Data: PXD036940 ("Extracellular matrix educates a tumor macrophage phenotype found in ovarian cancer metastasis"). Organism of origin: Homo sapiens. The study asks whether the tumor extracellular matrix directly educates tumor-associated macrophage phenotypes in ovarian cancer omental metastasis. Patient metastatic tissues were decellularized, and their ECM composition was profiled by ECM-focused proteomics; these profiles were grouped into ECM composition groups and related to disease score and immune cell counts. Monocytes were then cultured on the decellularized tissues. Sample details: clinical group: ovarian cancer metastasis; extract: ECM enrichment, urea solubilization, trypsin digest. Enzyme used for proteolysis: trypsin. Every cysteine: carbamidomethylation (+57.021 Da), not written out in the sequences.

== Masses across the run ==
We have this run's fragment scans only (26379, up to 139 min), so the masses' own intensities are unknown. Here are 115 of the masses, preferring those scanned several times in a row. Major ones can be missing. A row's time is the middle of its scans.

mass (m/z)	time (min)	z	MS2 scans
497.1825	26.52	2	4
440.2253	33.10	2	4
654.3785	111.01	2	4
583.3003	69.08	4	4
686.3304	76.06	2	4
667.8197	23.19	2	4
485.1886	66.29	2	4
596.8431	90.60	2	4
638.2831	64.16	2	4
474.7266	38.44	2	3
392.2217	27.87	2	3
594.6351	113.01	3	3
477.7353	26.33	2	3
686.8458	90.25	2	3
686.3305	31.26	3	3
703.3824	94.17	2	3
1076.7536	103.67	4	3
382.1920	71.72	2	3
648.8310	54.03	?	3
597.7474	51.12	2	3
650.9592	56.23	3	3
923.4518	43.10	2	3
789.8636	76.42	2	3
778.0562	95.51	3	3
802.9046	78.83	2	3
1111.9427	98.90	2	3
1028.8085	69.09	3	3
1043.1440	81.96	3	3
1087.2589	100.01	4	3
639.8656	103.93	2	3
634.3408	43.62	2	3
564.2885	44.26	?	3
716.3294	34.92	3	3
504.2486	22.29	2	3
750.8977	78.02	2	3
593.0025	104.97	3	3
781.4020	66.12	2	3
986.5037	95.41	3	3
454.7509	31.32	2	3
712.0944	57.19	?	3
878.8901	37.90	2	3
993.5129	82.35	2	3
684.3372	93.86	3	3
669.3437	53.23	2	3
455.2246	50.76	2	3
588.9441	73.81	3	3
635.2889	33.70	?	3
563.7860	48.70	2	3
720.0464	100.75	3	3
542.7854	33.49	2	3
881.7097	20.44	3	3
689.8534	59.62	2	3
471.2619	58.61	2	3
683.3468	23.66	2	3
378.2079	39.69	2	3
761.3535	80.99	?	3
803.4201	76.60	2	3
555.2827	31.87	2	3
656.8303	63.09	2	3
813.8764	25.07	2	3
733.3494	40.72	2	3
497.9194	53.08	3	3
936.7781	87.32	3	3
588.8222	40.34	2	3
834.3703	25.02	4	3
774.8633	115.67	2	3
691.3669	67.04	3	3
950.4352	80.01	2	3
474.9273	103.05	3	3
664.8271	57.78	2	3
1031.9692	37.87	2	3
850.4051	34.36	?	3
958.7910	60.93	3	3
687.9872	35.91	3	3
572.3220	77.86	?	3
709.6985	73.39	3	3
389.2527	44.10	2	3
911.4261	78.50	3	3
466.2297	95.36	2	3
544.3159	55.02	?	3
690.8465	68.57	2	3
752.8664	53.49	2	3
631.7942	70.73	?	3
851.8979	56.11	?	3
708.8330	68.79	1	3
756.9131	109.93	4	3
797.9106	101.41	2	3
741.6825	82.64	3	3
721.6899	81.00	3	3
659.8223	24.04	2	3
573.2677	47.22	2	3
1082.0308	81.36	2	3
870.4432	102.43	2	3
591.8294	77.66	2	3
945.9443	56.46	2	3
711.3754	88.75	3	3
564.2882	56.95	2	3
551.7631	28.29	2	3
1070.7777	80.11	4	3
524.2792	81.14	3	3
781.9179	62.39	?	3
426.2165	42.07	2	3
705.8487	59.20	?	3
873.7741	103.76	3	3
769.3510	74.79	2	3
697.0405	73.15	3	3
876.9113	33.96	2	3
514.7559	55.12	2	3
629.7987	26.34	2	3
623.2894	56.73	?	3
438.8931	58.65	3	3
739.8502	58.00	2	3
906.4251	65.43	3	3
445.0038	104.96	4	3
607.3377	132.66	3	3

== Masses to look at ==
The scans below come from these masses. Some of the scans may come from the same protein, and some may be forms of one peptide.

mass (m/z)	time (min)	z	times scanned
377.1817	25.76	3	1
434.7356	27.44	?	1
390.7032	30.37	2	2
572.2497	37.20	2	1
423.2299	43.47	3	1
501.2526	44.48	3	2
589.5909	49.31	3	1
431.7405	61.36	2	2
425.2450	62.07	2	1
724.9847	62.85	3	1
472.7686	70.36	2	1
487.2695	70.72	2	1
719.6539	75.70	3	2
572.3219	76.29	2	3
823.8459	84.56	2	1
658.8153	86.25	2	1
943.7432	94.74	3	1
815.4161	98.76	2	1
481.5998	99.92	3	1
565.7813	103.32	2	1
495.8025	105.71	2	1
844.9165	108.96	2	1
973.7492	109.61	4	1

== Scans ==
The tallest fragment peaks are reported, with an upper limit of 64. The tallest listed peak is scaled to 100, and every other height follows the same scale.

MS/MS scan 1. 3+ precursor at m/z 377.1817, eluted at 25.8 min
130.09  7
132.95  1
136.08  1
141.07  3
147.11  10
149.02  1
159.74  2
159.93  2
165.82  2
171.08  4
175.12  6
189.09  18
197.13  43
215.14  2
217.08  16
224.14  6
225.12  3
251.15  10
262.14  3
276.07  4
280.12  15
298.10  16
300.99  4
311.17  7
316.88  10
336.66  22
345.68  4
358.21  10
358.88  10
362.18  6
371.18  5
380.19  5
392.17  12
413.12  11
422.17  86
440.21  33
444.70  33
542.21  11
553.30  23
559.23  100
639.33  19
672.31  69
Peaks accounted for: 147.11 (y1 +K) | 262.14 (y2 +D) | 422.17 (y3 +C) | 559.23 (y4 +H) | 280.12 (y4++) | 672.31 (y5 +L) | 336.66 (y5++) | 444.70 (y7++ +SE) | 130.09 (y1-NH3) | 392.17 (y6-H2O++) | 224.14 (b2-H2O) | 225.12 (b2-NH3) | 311.17 (b3-H2O) | 440.21 (b4-H2O) | 553.30 (b5-H2O) | 345.68 (b6-H2O++) | 371.18 (prec-H2O+++) | 189.09 (int. SE-CO) | 217.08 (int. SE) | 251.15 (int. LH) | 276.07 (int. CD) | 298.10 (int. HC) | 362.18 (int. ELH-H2O) | 380.19 (int. ELH) | 413.12 (int. HCD)
Best candidate: QLSELHCDK (firm, 99%)
From: Hemoglobin subunit delta (HBD, P02042) (or a close relative)

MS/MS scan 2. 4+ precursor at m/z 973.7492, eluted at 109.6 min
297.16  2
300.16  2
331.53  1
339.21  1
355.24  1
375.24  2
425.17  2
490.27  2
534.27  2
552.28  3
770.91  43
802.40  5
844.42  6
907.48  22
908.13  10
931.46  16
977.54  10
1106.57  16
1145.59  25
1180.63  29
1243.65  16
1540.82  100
Peaks accounted for: 375.24 (y3 +LSR) | 490.27 (y4 +D) | 977.54 (y8) | 1243.65 (y10 +HE) | 1540.82 (y13 +PSL) | 770.91 (y13++) | 907.48 (y24+++) | 297.16 (int. PAQ)
Best candidate: GVNVTMPAQP(ox)GTPPLSSTQLQIDPSLHEFQLVDLSR with an M+3 precursor (speculative, 30%); GVN(deam)VTM(ox)PAQPGTPPLSSTQLQIDPSLHEFQLVDLSR with an M+2 precursor (speculative, 10%)
From: Basement membrane-specific heparan sulfate proteoglycan core protein (HSPG2, P98160), if the peptide is right

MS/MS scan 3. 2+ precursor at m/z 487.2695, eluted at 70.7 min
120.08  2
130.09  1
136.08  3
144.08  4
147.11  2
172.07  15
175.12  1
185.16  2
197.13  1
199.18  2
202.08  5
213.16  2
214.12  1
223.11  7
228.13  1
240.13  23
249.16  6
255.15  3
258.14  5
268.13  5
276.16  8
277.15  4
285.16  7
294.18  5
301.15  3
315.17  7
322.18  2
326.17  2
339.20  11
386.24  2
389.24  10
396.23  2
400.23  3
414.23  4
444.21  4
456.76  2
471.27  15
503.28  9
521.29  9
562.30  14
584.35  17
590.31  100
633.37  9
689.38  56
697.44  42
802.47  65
Peaks accounted for: 147.11 (y1 +K) | 276.16 (y2 +E) | 389.24 (y3 +L) | 503.28 (y4 +N) | 590.31 (y5 +S) | 689.38 (y6 +V) | 802.47 (y7 +L) | 172.07 (b1 +(carb)-Q) | 285.16 (b2 +L) | 130.09 (y1-NH3) | 258.14 (y2-H2O) | 268.13 (b2-NH3) | 144.08 (a1) | 185.16 (int. LV-CO) | 202.08 (int. SN) | 213.16 (int. LV) | 228.13 (int. NL) | 301.15 (int. VSN) | 315.17 (int. SNL) | 414.23 (int. LVSN) | 444.21 (int. SNLE)
Best candidate: (carb)-QLVSNLEK (good, 90%)
From: Myosin-11 (MYH11, P35749)

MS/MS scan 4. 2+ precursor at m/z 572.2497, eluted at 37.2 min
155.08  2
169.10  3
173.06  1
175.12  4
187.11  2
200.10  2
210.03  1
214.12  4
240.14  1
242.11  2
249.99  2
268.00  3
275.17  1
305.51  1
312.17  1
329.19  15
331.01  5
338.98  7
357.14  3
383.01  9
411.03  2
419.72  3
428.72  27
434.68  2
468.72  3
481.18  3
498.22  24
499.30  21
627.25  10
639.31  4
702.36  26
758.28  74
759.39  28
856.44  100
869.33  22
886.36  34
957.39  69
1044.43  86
Peaks accounted for: 175.12 (y1 +R) | 498.22 (y3 +YC) | 627.25 (y4 +E) | 758.28 (y5 +M) | 886.36 (y6 +Q) | 957.39 (y7 +A) | 1044.43 (y8 +S) | 187.11 (b2 +VS) | 481.18 (y3-NH3) | 869.33 (y6-NH3) | 434.68 (y6-H2O++) | 169.10 (b2-H2O) | 240.14 (b3-H2O) | 200.10 (int. AQ)
Best candidate: VSAQMEYCR (firm, 99%)
From: Fibrinogen beta chain (FGB, P02675)

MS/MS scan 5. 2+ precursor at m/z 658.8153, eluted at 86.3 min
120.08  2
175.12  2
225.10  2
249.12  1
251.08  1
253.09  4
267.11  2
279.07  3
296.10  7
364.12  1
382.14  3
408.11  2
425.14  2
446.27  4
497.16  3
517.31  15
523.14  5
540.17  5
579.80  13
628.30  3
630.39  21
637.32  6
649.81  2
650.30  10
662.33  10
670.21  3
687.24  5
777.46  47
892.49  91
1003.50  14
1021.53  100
Peaks accounted for: 175.12 (y1 +R) | 446.27 (y4 +SLA) | 517.31 (y5 +A) | 630.39 (y6 +L) | 777.46 (y7 +F) | 892.49 (y8 +D) | 1021.53 (y9 +E) | 579.80 (y10++ +H) | 296.10 (b2 +(carb)-DH) | 425.14 (b3 +E) | 540.17 (b4 +D) | 687.24 (b5 +F) | 649.81 (prec-H2O++) | 650.30 (prec-NH3++) | 267.11 (int. HE) | 364.12 (int. HED-H2O) | 382.14 (int. HED) | 120.08 (imm(F))
Best candidate: (carb)-DHEDFLASLAR (good, 90%)
From: Spectrin alpha chain, erythrocytic 1 (SPTA1, P02549)

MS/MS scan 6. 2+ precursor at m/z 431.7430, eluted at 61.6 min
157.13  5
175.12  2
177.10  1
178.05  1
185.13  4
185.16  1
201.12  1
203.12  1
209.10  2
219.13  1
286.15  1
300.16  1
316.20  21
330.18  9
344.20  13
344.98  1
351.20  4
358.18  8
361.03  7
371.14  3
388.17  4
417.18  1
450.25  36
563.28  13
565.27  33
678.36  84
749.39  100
Peaks accounted for: 175.12 (y1 +R) | 450.25 (y3 +FQ) | 565.27 (y4 +D) | 678.36 (y5 +L) | 749.39 (y6 +A) | 185.13 (b2 +IA) | 286.15 (y2-NH3) | 157.13 (a2) | 300.16 (int. ALD)
Best candidate: IALDFQR (firm, 99%)
From: Galectin-3 (LGALS3, P17931)

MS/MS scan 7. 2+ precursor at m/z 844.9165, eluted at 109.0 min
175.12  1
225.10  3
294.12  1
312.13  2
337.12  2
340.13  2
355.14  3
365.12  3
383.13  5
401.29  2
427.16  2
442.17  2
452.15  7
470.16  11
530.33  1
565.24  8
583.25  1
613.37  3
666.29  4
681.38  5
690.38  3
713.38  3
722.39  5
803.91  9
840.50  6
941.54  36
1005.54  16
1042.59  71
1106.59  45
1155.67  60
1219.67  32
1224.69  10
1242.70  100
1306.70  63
Peaks accounted for: 175.12 (y1 +R) | 401.29 (y3 +IL) | 530.33 (y4 +E) | 1005.54 (y8) | 1106.59 (y9 +T) | 1219.67 (y10 +L) | 1306.70 (y11 +S) | 722.39 (y12++ +H) | 383.13 (b3 +(carb)-DSH) | 470.16 (b4 +S) | 583.25 (b5 +L) | 613.37 (y5-CH4SO) | 840.50 (y7-CH4SO) | 941.54 (y8-CH4SO) | 1042.59 (y9-CH4SO) | 1155.67 (y10-CH4SO) | 1242.70 (y11-CH4SO) | 690.38 (y12-CH4SO++) | 713.38 (y12-H2O++) | 365.12 (b3-H2O) | 452.15 (b4-H2O) | 565.24 (b5-H2O) | 666.29 (b6-H2O) | 355.14 (a3) | 442.17 (a4) | 225.10 (int. SH) | 294.12 (int. SHS-H2O) | 312.13 (int. SHS)
Best candidate: (carb)-DSHSLTTNIM(ox)EILR (fair, 70%)
From: Fibrinogen alpha chain (FGA, P02671), if the peptide is right

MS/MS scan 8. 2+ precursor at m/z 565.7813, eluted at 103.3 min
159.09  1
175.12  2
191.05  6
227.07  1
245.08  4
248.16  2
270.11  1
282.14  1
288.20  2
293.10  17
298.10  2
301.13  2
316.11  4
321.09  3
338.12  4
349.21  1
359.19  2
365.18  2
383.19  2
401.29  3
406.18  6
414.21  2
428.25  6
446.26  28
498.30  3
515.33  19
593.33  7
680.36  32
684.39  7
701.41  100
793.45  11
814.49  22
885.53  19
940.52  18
Peaks accounted for: nothing assigned
Best candidate: no confident match

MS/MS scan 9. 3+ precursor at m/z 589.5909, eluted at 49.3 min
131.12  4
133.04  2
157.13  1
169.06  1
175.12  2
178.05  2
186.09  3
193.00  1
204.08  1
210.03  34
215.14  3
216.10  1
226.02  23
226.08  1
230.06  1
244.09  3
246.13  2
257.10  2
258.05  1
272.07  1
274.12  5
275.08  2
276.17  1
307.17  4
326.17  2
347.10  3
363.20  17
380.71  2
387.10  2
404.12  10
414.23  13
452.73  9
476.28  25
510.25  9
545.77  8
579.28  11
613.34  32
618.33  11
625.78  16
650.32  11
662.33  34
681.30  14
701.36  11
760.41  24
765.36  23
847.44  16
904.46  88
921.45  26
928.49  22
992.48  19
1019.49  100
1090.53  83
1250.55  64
Peaks accounted for: 175.12 (y1 +R) | 276.17 (y2 +T) | 363.20 (y3 +S) | 476.28 (y4 +L) | 613.34 (y5 +H) | 307.17 (y5++) | 760.41 (y6 +F) | 380.71 (y6++) | 847.44 (y7 +S) | 904.46 (y8 +G) | 452.73 (y8++) | 1019.49 (y9 +D) | 510.25 (y9++) | 1090.53 (y10 +A) | 545.77 (y10++) | 1250.55 (y11 +C) | 625.78 (y11++) | 274.12 (b2 +LC) | 681.30 (y12-H2O++) | 246.13 (a2) | 216.10 (int. NE-CO) | 226.08 (int. NE-H2O) | 244.09 (int. NE) | 275.08 (int. CN) | 347.10 (int. CAD) | 404.12 (int. CNE) | 133.04 (imm(C(cam)))
Best candidate: LCNECADGSFHLSTR (firm, 99%)
From: Basement membrane-specific heparan sulfate proteoglycan core protein (HSPG2, P98160)

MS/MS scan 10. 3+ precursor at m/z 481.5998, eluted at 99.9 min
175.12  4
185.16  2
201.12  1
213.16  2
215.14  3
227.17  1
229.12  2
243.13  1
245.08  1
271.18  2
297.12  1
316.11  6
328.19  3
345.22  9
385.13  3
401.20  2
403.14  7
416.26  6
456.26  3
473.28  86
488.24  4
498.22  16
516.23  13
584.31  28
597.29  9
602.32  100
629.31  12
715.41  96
Peaks accounted for: 175.12 (y1 +R) | 345.22 (y3 +GL) | 416.26 (y4 +A) | 473.28 (y5 +G) | 602.32 (y6 +E) | 715.41 (y7 +L) | 201.12 (b2 +LS) | 401.20 (b4 +AE) | 516.23 (b5 +D) | 629.31 (b6 +L) | 271.18 (y2-NH3) | 456.26 (y5-NH3) | 584.31 (y6-H2O) | 498.22 (b5-H2O) | 185.16 (int. LV-CO) | 213.16 (int. LV) | 215.14 (int. LE-CO) | 229.12 (int. DL) | 243.13 (int. LE) | 245.08 (int. ED) | 316.11 (int. AED) | 403.14 (int. SAED)
Best candidate: LSAEDLVLEGAGLR (firm, 99%)
From: Laminin subunit gamma-1 (LAMC1, P11047)

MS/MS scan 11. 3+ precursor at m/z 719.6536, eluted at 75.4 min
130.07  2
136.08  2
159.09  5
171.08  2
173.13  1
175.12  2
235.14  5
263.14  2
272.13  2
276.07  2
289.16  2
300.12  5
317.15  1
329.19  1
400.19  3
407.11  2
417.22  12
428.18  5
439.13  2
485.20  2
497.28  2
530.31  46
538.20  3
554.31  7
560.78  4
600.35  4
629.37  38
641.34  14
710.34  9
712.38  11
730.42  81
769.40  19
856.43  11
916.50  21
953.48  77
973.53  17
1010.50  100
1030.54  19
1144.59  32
Peaks accounted for: 175.12 (y1 +R) | 289.16 (y2 +N) | 417.22 (y3 +Q) | 530.31 (y4 +I) | 629.37 (y5 +V) | 730.42 (y6 +T) | 916.50 (y7 +W) | 973.53 (y8 +G) | 1030.54 (y9 +G) | 1144.59 (y10 +N) | 263.14 (b2 +VY) | 538.20 (b4 +CD) | 400.19 (y3-NH3) | 235.14 (a2) | 276.07 (int. CD) | 407.11 (int. CDM) | 439.13 (int. YCD) | 136.08 (imm(Y)) | 159.09 (imm(W))
Best candidate: VYCDMNTENGGWTVIQNR (firm, 99%)
From: Fibrinogen beta chain (FGB, P02675)

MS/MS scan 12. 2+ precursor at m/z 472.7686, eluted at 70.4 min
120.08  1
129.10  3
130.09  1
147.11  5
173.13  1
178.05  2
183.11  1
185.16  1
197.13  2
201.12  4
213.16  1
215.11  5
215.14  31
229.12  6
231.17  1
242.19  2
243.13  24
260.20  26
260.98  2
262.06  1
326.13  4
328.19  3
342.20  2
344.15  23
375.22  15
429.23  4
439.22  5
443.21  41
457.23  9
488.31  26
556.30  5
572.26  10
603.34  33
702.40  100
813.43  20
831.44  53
Peaks accounted for: 147.11 (y1 +K) | 260.20 (y2 +I) | 375.22 (y3 +D) | 488.31 (y4 +I) | 603.34 (y5 +D) | 702.40 (y6 +V) | 831.44 (y7 +E) | 243.13 (b2 +LE) | 342.20 (b3 +V) | 457.23 (b4 +D) | 129.10 (y1-H2O) | 130.09 (y1-NH3) | 242.19 (y2-H2O) | 813.43 (y7-H2O) | 439.22 (b4-H2O) | 215.14 (a2) | 429.23 (a4) | 201.12 (int. EV-CO) | 229.12 (int. EV) | 326.13 (int. EVD-H2O) | 328.19 (int. VDI) | 344.15 (int. EVD) | 443.21 (int. VDID)
Best candidate: LEVDIDIK (firm, 99%)
From: Fibrinogen alpha chain (FGA, P02671)

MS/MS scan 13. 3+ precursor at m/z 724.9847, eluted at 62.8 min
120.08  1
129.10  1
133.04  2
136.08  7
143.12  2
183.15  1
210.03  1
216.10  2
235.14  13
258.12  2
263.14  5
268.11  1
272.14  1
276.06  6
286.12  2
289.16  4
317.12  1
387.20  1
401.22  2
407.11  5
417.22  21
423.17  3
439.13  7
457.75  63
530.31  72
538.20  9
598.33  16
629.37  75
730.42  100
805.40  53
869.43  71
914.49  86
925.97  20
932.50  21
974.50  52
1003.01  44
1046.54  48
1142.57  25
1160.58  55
Relative to scan 11, the neutral mass is about 15.99 Da heavier. Recurring here: that scan's b2, b4, y2, y3, y4, y5 and y6. Shifted by that mass: that scan's y7 to 932.50, y9 to 1046.54, y10 to 1160.58.
Peaks accounted for: 289.16 (y2 +NR) | 417.22 (y3 +Q) | 530.31 (y4 +I) | 629.37 (y5 +V) | 730.42 (y6 +T) | 932.50 (y7 +W(ox)) | 1046.54 (y9 +GG) | 1160.58 (y10 +N) | 263.14 (b2 +VY) | 423.17 (b3 +C) | 538.20 (b4 +D) | 272.14 (y2-NH3) | 914.49 (y7-H2O) | 457.75 (y7-H2O++) | 1142.57 (y10-H2O) | 235.14 (a2) | 216.10 (int. NT) | 276.06 (int. CD) | 317.12 (int. GGW(ox)) | 407.11 (int. CDM) | 439.13 (int. YCD) | 133.04 (imm(C(cam))) | 136.08 (imm(Y))
Best candidate: VYCDMNTENGGW(ox)TVIQNR (good, 90%)
From: Fibrinogen beta chain (FGB, P02675)

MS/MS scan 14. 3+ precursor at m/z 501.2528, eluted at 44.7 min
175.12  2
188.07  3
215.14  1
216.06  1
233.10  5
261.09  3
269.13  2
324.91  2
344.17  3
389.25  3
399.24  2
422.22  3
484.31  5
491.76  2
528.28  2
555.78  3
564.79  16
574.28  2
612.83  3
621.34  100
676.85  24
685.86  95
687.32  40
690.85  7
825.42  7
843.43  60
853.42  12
Peaks accounted for: 175.12 (y1 +R) | 389.25 (y3 +IT) | 843.43 (y8) | 422.22 (y8++) | 564.79 (y10++ +ER) | 621.34 (y11++ +L) | 685.86 (y12++ +E) | 261.09 (b2 +ME) | 825.42 (y8-H2O) | 491.76 (y9-NH3++) | 555.78 (y10-H2O++) | 612.83 (y11-NH3++) | 676.85 (y12-H2O++) | 233.10 (a2) | 215.14 (int. IT) | 399.24 (int. LER) | 528.28 (int. ELER)
Best candidate: MELERPGGNEITR (firm, 99%)
From: Fibrinogen alpha chain (FGA, P02671)

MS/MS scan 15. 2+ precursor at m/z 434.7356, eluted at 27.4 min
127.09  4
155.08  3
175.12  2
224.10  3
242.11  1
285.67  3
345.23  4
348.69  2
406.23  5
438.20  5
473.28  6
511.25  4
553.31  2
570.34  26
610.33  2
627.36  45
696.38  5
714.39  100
Peaks accounted for: 175.12 (y1 +R) | 345.23 (y3 +GI) | 473.28 (y4 +Q) | 570.34 (y5 +P) | 285.67 (y5++) | 627.36 (y6 +G) | 714.39 (y7 +S) | 406.23 (y8++ +P) | 155.08 (b2 +GP) | 242.11 (b3 +S) | 553.31 (y5-NH3) | 610.33 (y6-NH3) | 696.38 (y7-H2O) | 348.69 (y7-H2O++) | 224.10 (b3-H2O) | 127.09 (a2)
Best candidate: GPSGPQGIR (firm, 99%)
From: Collagen alpha-2(I) chain (COL1A2, P08123)

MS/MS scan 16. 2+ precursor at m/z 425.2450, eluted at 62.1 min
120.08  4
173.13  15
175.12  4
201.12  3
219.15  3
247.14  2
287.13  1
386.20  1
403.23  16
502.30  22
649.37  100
Peaks accounted for: 175.12 (y1 +R) | 403.23 (y3 +VE) | 502.30 (y4 +V) | 649.37 (y5 +F) | 201.12 (b2 +SL) | 287.13 (y2-NH3) | 386.20 (y3-NH3) | 173.13 (a2) | 219.15 (int. FV-CO) | 247.14 (int. FV) | 120.08 (imm(F))
Best candidate: SLFVVER (firm, 98%)
From: Solute carrier family 2, facilitated glucose transporter member 1 (SLC2A1, P11166)

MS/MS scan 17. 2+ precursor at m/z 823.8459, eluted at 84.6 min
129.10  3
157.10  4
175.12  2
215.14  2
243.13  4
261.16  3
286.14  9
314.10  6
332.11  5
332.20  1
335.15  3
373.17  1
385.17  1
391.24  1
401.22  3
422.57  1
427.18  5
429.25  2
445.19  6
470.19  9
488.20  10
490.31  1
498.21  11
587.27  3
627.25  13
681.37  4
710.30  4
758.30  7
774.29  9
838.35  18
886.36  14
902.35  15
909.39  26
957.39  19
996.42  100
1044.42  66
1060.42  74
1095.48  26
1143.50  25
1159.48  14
Compared with scan 4, the neutral mass is about 503.19 Da heavier. Recurring here: scan 4's y1, y3 and y4.
Peaks accounted for: 175.12 (y1 +R) | 335.15 (y2 +C) | 498.21 (y3 +Y) | 627.25 (y4 +E) | 774.29 (y5 +M(ox)) | 902.35 (y6 +Q) | 1060.42 (y8 +SA) | 1159.48 (y9 +V) | 157.10 (b1 +(carb)-L) | 286.14 (b2 +E) | 373.17 (b3 +S) | 488.20 (b4 +D) | 587.27 (b5 +V) | 710.30 (y5-CH4SO) | 838.35 (y6-CH4SO) | 909.39 (y7-CH4SO) | 996.42 (y8-CH4SO) | 1095.48 (y9-CH4SO) | 470.19 (b4-H2O) | 129.10 (a1) | 314.10 (int. ESD-H2O) | 332.11 (int. ESD)
Best candidate: (carb)-LESDVSAQM(ox)EYCR (good, 90%)
From: Fibrinogen beta chain (FGB, P02675)

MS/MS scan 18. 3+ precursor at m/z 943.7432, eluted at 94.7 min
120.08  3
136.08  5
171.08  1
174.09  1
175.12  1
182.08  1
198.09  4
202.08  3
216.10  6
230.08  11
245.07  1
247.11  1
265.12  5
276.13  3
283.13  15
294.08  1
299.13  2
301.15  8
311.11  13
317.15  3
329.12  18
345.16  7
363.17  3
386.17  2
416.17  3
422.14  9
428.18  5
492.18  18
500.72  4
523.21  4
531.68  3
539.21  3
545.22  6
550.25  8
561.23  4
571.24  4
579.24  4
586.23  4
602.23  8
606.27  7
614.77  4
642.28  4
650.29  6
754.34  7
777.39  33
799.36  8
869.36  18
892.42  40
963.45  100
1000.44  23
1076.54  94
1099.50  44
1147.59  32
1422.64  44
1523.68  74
Peaks accounted for: 182.08 (y1 +Y) | 329.12 (y2 +M(ox)) | 492.18 (y3 +Y) | 202.08 (b2 +NS) | 301.15 (b3 +V) | 416.17 (b4 +D) | 545.22 (b5 +E) | 1000.44 (b9) | 1099.50 (b10 +V) | 265.12 (y2-CH4SO) | 311.11 (y2-H2O) | 428.18 (y3-CH4SO) | 602.23 (y4-H2O) | 754.34 (b7-H2O) | 869.36 (b8-NH3) | 174.09 (a2) | 299.13 (int. SQT-H2O) | 317.15 (int. SQT) | 345.16 (int. SFQ-H2O) | 363.17 (int. SFQ) | 586.23 (int. FQYM(ox)) | 120.08 (imm(F)) | 136.08 (imm(Y))
Best candidate: NSVDELNNNVEAVSQTSSSSFQYM(ox)Y (good, 90%)
From: Fibrinogen beta chain (FGB, P02675)

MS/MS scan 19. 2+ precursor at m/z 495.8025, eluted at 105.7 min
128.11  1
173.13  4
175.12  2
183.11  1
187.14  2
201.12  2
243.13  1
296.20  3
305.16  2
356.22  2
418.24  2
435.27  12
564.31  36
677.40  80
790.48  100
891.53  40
Peaks accounted for: 175.12 (y1 +R) | 435.27 (y3 +LF) | 564.31 (y4 +E) | 677.40 (y5 +L) | 790.48 (y6 +I) | 891.53 (y7 +T) | 201.12 (b2 +VT) | 305.16 (y2-NH3) | 418.24 (y3-NH3) | 183.11 (b2-H2O) | 296.20 (b3-H2O) | 173.13 (a2) | 243.13 (int. LE) | 356.22 (int. ILE)
Best candidate: VTILELFR (firm, 99%)
From: Solute carrier family 2, facilitated glucose transporter member 1 (SLC2A1, P11166)

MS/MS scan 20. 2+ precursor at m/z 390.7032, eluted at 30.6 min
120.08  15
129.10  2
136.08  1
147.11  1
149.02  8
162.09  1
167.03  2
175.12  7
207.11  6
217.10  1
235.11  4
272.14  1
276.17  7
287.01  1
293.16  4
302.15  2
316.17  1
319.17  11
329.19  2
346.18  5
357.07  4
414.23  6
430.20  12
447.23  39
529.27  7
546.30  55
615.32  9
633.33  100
Peaks accounted for: 175.12 (y1 +R) | 319.17 (y3 +GS) | 447.23 (y4 +Q) | 546.30 (y5 +V) | 633.33 (y6 +S) | 235.11 (b2 +FS) | 302.15 (y3-NH3) | 430.20 (y4-NH3) | 529.27 (y5-NH3) | 615.32 (y6-H2O) | 217.10 (b2-H2O) | 316.17 (b3-H2O) | 207.11 (a2) | 120.08 (imm(F))
Best candidate: FSVQGSR (firm, 99%)
From: Amine oxidase [copper-containing] 3 (AOC3, Q16853)

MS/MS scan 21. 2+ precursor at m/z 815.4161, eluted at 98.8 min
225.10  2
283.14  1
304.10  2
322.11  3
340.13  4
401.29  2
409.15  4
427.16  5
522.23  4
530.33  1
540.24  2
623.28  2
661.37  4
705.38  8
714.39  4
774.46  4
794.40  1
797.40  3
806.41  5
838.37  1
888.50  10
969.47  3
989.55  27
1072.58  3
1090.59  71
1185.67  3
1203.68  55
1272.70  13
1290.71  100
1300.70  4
Peaks accounted for: 401.29 (y3 +ILR) | 530.33 (y4 +E) | 661.37 (y5 +M) | 774.46 (y6 +I) | 888.50 (y7 +N) | 989.55 (y8 +T) | 1090.59 (y9 +T) | 1203.68 (y10 +L) | 1290.71 (y11 +S) | 714.39 (y12++ +H) | 340.13 (b3 +DSH) | 427.16 (b4 +S) | 540.24 (b5 +L) | 969.47 (b9) | 1072.58 (y9-H2O) | 1185.67 (y10-H2O) | 1272.70 (y11-H2O) | 705.38 (y12-H2O++) | 322.11 (b3-H2O) | 409.15 (b4-H2O) | 522.23 (b5-H2O) | 623.28 (b6-H2O) | 838.37 (b8-H2O) | 806.41 (prec-H2O++) | 225.10 (int. SH)
Best candidate: DSHSLTTNIMEILR (firm, 99%)
From: Fibrinogen alpha chain (FGA, P02671)

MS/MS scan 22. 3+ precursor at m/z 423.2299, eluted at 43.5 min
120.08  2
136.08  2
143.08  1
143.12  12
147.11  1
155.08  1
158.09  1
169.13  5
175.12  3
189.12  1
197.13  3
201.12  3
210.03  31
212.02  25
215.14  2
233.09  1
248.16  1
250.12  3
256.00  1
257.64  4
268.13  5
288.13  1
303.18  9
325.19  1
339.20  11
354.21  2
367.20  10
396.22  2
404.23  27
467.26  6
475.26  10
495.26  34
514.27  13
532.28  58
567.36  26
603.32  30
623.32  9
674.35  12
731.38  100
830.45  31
Peaks accounted for: 175.12 (y1 +R) | 303.18 (y3 +GA) | 404.23 (y4 +T) | 475.26 (y5 +A) | 532.28 (y6 +G) | 603.32 (y7 +A) | 674.35 (y8 +A) | 731.38 (y9 +G) | 830.45 (y10 +V) | 158.09 (y1-NH3) | 514.27 (y6-H2O) | 257.64 (y6-H2O++) | 143.12 (a2) | 143.08 (int. AA) | 155.08 (int. GP) | 169.13 (int. PV-CO) | 197.13 (int. PV) | 268.13 (int. P(ox)GP) | 325.19 (int. PVGA) | 367.20 (int. P(ox)GPV) | 396.22 (int. PVGAA) | 495.26 (int. P(ox)GPVGA)
Best candidate: GIP(ox)GPVGAAGATGAR (tentative, 50%); GIPGP(ox)VGAAGATGAR (speculative, 25%)
Same sequence; the site is what is uncertain.
From: Collagen alpha-2(I) chain (COL1A2, P08123), if the peptide is right

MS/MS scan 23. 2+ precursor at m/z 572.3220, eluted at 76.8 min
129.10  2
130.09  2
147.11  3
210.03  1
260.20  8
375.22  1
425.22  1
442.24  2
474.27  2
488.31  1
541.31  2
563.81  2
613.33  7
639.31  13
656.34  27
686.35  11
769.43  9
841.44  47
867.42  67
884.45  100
Compared with scan 12, the neutral mass is about 199.11 Da heavier. Shared peaks include that scan's y1, y2, y3 and y4. Shifted by that mass: that scan's b2 to 442.24 (b3 here), b3 to 541.31 (b4 here), b4 to 656.34 (b5 here).
Peaks accounted for: 147.11 (y1 +K) | 260.20 (y2 +I) | 375.22 (y3 +D) | 488.31 (y4 +I) | 442.24 (b3 +(carb)-RLE) | 541.31 (b4 +V) | 656.34 (b5 +D) | 884.45 (b7 +ID) | 129.10 (y1-H2O) | 130.09 (y1-NH3) | 425.22 (b3-NH3) | 639.31 (b5-NH3) | 867.42 (b7-NH3) | 563.81 (prec-NH3++)
Best candidate: (carb)-RLEVDIDIK (fair, 80%)
From: Fibrinogen alpha chain (FGA, P02671), if the peptide is right

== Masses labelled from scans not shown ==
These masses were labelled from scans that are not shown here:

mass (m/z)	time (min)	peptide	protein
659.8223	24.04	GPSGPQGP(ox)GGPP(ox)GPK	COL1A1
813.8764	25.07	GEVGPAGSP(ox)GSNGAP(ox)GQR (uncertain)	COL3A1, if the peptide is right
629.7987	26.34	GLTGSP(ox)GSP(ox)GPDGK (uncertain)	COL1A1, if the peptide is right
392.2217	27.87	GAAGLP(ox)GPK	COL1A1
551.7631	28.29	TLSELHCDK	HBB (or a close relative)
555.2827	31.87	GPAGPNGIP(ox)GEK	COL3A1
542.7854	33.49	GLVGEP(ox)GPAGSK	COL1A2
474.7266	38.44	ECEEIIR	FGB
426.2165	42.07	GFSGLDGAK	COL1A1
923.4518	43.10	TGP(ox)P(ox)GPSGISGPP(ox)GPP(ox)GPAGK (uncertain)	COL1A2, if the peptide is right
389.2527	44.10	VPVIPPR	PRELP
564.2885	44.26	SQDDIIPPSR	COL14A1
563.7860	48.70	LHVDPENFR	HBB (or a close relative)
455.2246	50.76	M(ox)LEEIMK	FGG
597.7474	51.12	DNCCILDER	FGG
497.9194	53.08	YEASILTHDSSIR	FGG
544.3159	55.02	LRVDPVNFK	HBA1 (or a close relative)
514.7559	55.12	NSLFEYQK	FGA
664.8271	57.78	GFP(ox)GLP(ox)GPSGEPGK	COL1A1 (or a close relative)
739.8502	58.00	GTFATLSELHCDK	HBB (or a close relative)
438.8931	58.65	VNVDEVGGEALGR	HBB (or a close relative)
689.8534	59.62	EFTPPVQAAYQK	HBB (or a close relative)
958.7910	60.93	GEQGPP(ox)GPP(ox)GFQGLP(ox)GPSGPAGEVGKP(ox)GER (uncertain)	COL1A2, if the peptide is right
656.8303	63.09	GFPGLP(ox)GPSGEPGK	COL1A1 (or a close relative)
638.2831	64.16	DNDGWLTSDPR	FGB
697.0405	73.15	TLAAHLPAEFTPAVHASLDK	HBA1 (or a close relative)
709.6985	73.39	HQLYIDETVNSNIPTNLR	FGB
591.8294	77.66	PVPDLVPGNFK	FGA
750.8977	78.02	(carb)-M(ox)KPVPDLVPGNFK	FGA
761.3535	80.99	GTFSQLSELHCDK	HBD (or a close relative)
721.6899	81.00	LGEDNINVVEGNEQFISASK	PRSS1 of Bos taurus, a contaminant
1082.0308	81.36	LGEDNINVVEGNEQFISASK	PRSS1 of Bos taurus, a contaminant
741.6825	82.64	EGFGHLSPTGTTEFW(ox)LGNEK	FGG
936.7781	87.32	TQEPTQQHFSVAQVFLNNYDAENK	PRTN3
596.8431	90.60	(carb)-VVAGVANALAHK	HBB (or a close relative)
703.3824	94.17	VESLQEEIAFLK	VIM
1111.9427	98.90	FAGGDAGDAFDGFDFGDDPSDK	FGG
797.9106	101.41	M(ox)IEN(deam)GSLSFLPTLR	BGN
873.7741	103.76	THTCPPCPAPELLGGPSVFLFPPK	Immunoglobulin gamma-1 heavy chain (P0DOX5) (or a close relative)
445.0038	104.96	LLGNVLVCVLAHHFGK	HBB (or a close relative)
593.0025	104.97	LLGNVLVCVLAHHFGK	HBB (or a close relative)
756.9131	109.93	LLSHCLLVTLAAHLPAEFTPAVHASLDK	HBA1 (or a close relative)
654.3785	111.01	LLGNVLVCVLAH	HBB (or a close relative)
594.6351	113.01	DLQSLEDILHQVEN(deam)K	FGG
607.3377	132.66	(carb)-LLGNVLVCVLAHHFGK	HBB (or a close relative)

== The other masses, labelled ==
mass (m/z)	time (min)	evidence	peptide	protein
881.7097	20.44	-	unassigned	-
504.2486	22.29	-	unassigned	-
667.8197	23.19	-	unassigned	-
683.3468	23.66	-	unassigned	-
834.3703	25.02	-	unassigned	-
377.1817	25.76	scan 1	QLSELHCDK	HBD (or a close relative)
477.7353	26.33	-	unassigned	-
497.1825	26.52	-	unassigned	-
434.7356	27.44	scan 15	GPSGPQGIR	COL1A2
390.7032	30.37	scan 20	FSVQGSR	AOC3
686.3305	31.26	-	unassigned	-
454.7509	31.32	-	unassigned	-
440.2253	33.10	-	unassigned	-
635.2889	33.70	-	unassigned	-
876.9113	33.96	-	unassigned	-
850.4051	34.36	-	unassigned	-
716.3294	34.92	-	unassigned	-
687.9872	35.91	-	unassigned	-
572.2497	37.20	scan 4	VSAQMEYCR	FGB
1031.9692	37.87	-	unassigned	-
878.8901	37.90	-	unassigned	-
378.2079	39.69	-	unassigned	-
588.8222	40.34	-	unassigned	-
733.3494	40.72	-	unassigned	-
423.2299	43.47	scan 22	GIP(ox)GPVGAAGATGAR (uncertain)	COL1A2, if the peptide is right
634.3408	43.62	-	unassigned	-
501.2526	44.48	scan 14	MELERPGGNEITR	FGA
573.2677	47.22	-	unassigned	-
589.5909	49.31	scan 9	LCNECADGSFHLSTR	HSPG2
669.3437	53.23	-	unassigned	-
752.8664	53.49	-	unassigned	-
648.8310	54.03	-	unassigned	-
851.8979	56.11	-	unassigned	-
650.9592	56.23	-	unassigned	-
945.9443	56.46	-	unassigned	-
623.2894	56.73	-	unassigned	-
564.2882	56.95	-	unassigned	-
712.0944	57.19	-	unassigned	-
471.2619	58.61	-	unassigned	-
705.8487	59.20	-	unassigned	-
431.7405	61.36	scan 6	IALDFQR	LGALS3
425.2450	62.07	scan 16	SLFVVER	SLC2A1
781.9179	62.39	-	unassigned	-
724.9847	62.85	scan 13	VYCDMNTENGGW(ox)TVIQNR	FGB
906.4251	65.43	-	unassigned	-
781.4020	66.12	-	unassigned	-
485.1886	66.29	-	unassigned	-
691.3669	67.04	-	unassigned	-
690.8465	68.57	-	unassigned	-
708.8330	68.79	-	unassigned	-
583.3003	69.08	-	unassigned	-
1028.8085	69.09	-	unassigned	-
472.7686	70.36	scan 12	LEVDIDIK	FGA
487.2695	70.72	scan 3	(carb)-QLVSNLEK	MYH11
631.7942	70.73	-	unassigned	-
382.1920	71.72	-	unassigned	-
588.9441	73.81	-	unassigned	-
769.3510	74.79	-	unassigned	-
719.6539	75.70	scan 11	VYCDMNTENGGWTVIQNR	FGB
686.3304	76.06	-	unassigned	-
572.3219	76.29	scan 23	(carb)-RLEVDIDIK (uncertain)	FGA, if the peptide is right
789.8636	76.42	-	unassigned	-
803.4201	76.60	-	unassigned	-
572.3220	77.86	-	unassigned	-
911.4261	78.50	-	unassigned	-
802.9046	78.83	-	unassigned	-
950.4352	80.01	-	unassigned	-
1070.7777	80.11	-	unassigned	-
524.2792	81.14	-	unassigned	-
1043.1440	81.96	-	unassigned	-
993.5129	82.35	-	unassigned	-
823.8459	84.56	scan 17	(carb)-LESDVSAQM(ox)EYCR	FGB
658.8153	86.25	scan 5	(carb)-DHEDFLASLAR	SPTA1
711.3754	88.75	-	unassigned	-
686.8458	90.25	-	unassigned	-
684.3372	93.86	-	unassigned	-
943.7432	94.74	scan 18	NSVDELNNNVEAVSQTSSSSFQYM(ox)Y	FGB
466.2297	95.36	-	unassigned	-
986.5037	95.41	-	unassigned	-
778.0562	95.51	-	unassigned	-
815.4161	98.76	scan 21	DSHSLTTNIMEILR	FGA
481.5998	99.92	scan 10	LSAEDLVLEGAGLR	LAMC1
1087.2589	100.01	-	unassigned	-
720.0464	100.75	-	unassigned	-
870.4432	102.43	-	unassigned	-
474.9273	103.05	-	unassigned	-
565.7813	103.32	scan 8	unassigned	-
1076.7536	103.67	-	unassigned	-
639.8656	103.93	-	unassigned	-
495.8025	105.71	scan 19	VTILELFR	SLC2A1
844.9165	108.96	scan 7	(carb)-DSHSLTTNIM(ox)EILR (uncertain)	FGA, if the peptide is right
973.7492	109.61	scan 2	GVNVTMPAQP(ox)GTPPLSSTQLQIDPSLHEFQLVDLSR with an M+3 precursor (only a guess)	HSPG2, if the peptide is right
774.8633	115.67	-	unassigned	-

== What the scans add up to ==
- Scans 4, 11, 13, 17 and 18: 4 peptides of Fibrinogen beta chain (FGB, P02675). These scans cover residues 125-149, 212-224 and 268-285 of its 491 residues.
- Scans 12, 14 and 21: 3 peptides of Fibrinogen alpha chain (FGA, P02671). These scans cover residues 101-114, 169-176 and 259-271 of its 866 residues. Scans 7 and 23 may belong here too.
- Scans 16 and 19: 2 peptides of Solute carrier family 2, facilitated glucose transporter member 1 (SLC2A1, P11166). These scans cover residues 257-264 and 324-330 of its 492 residues.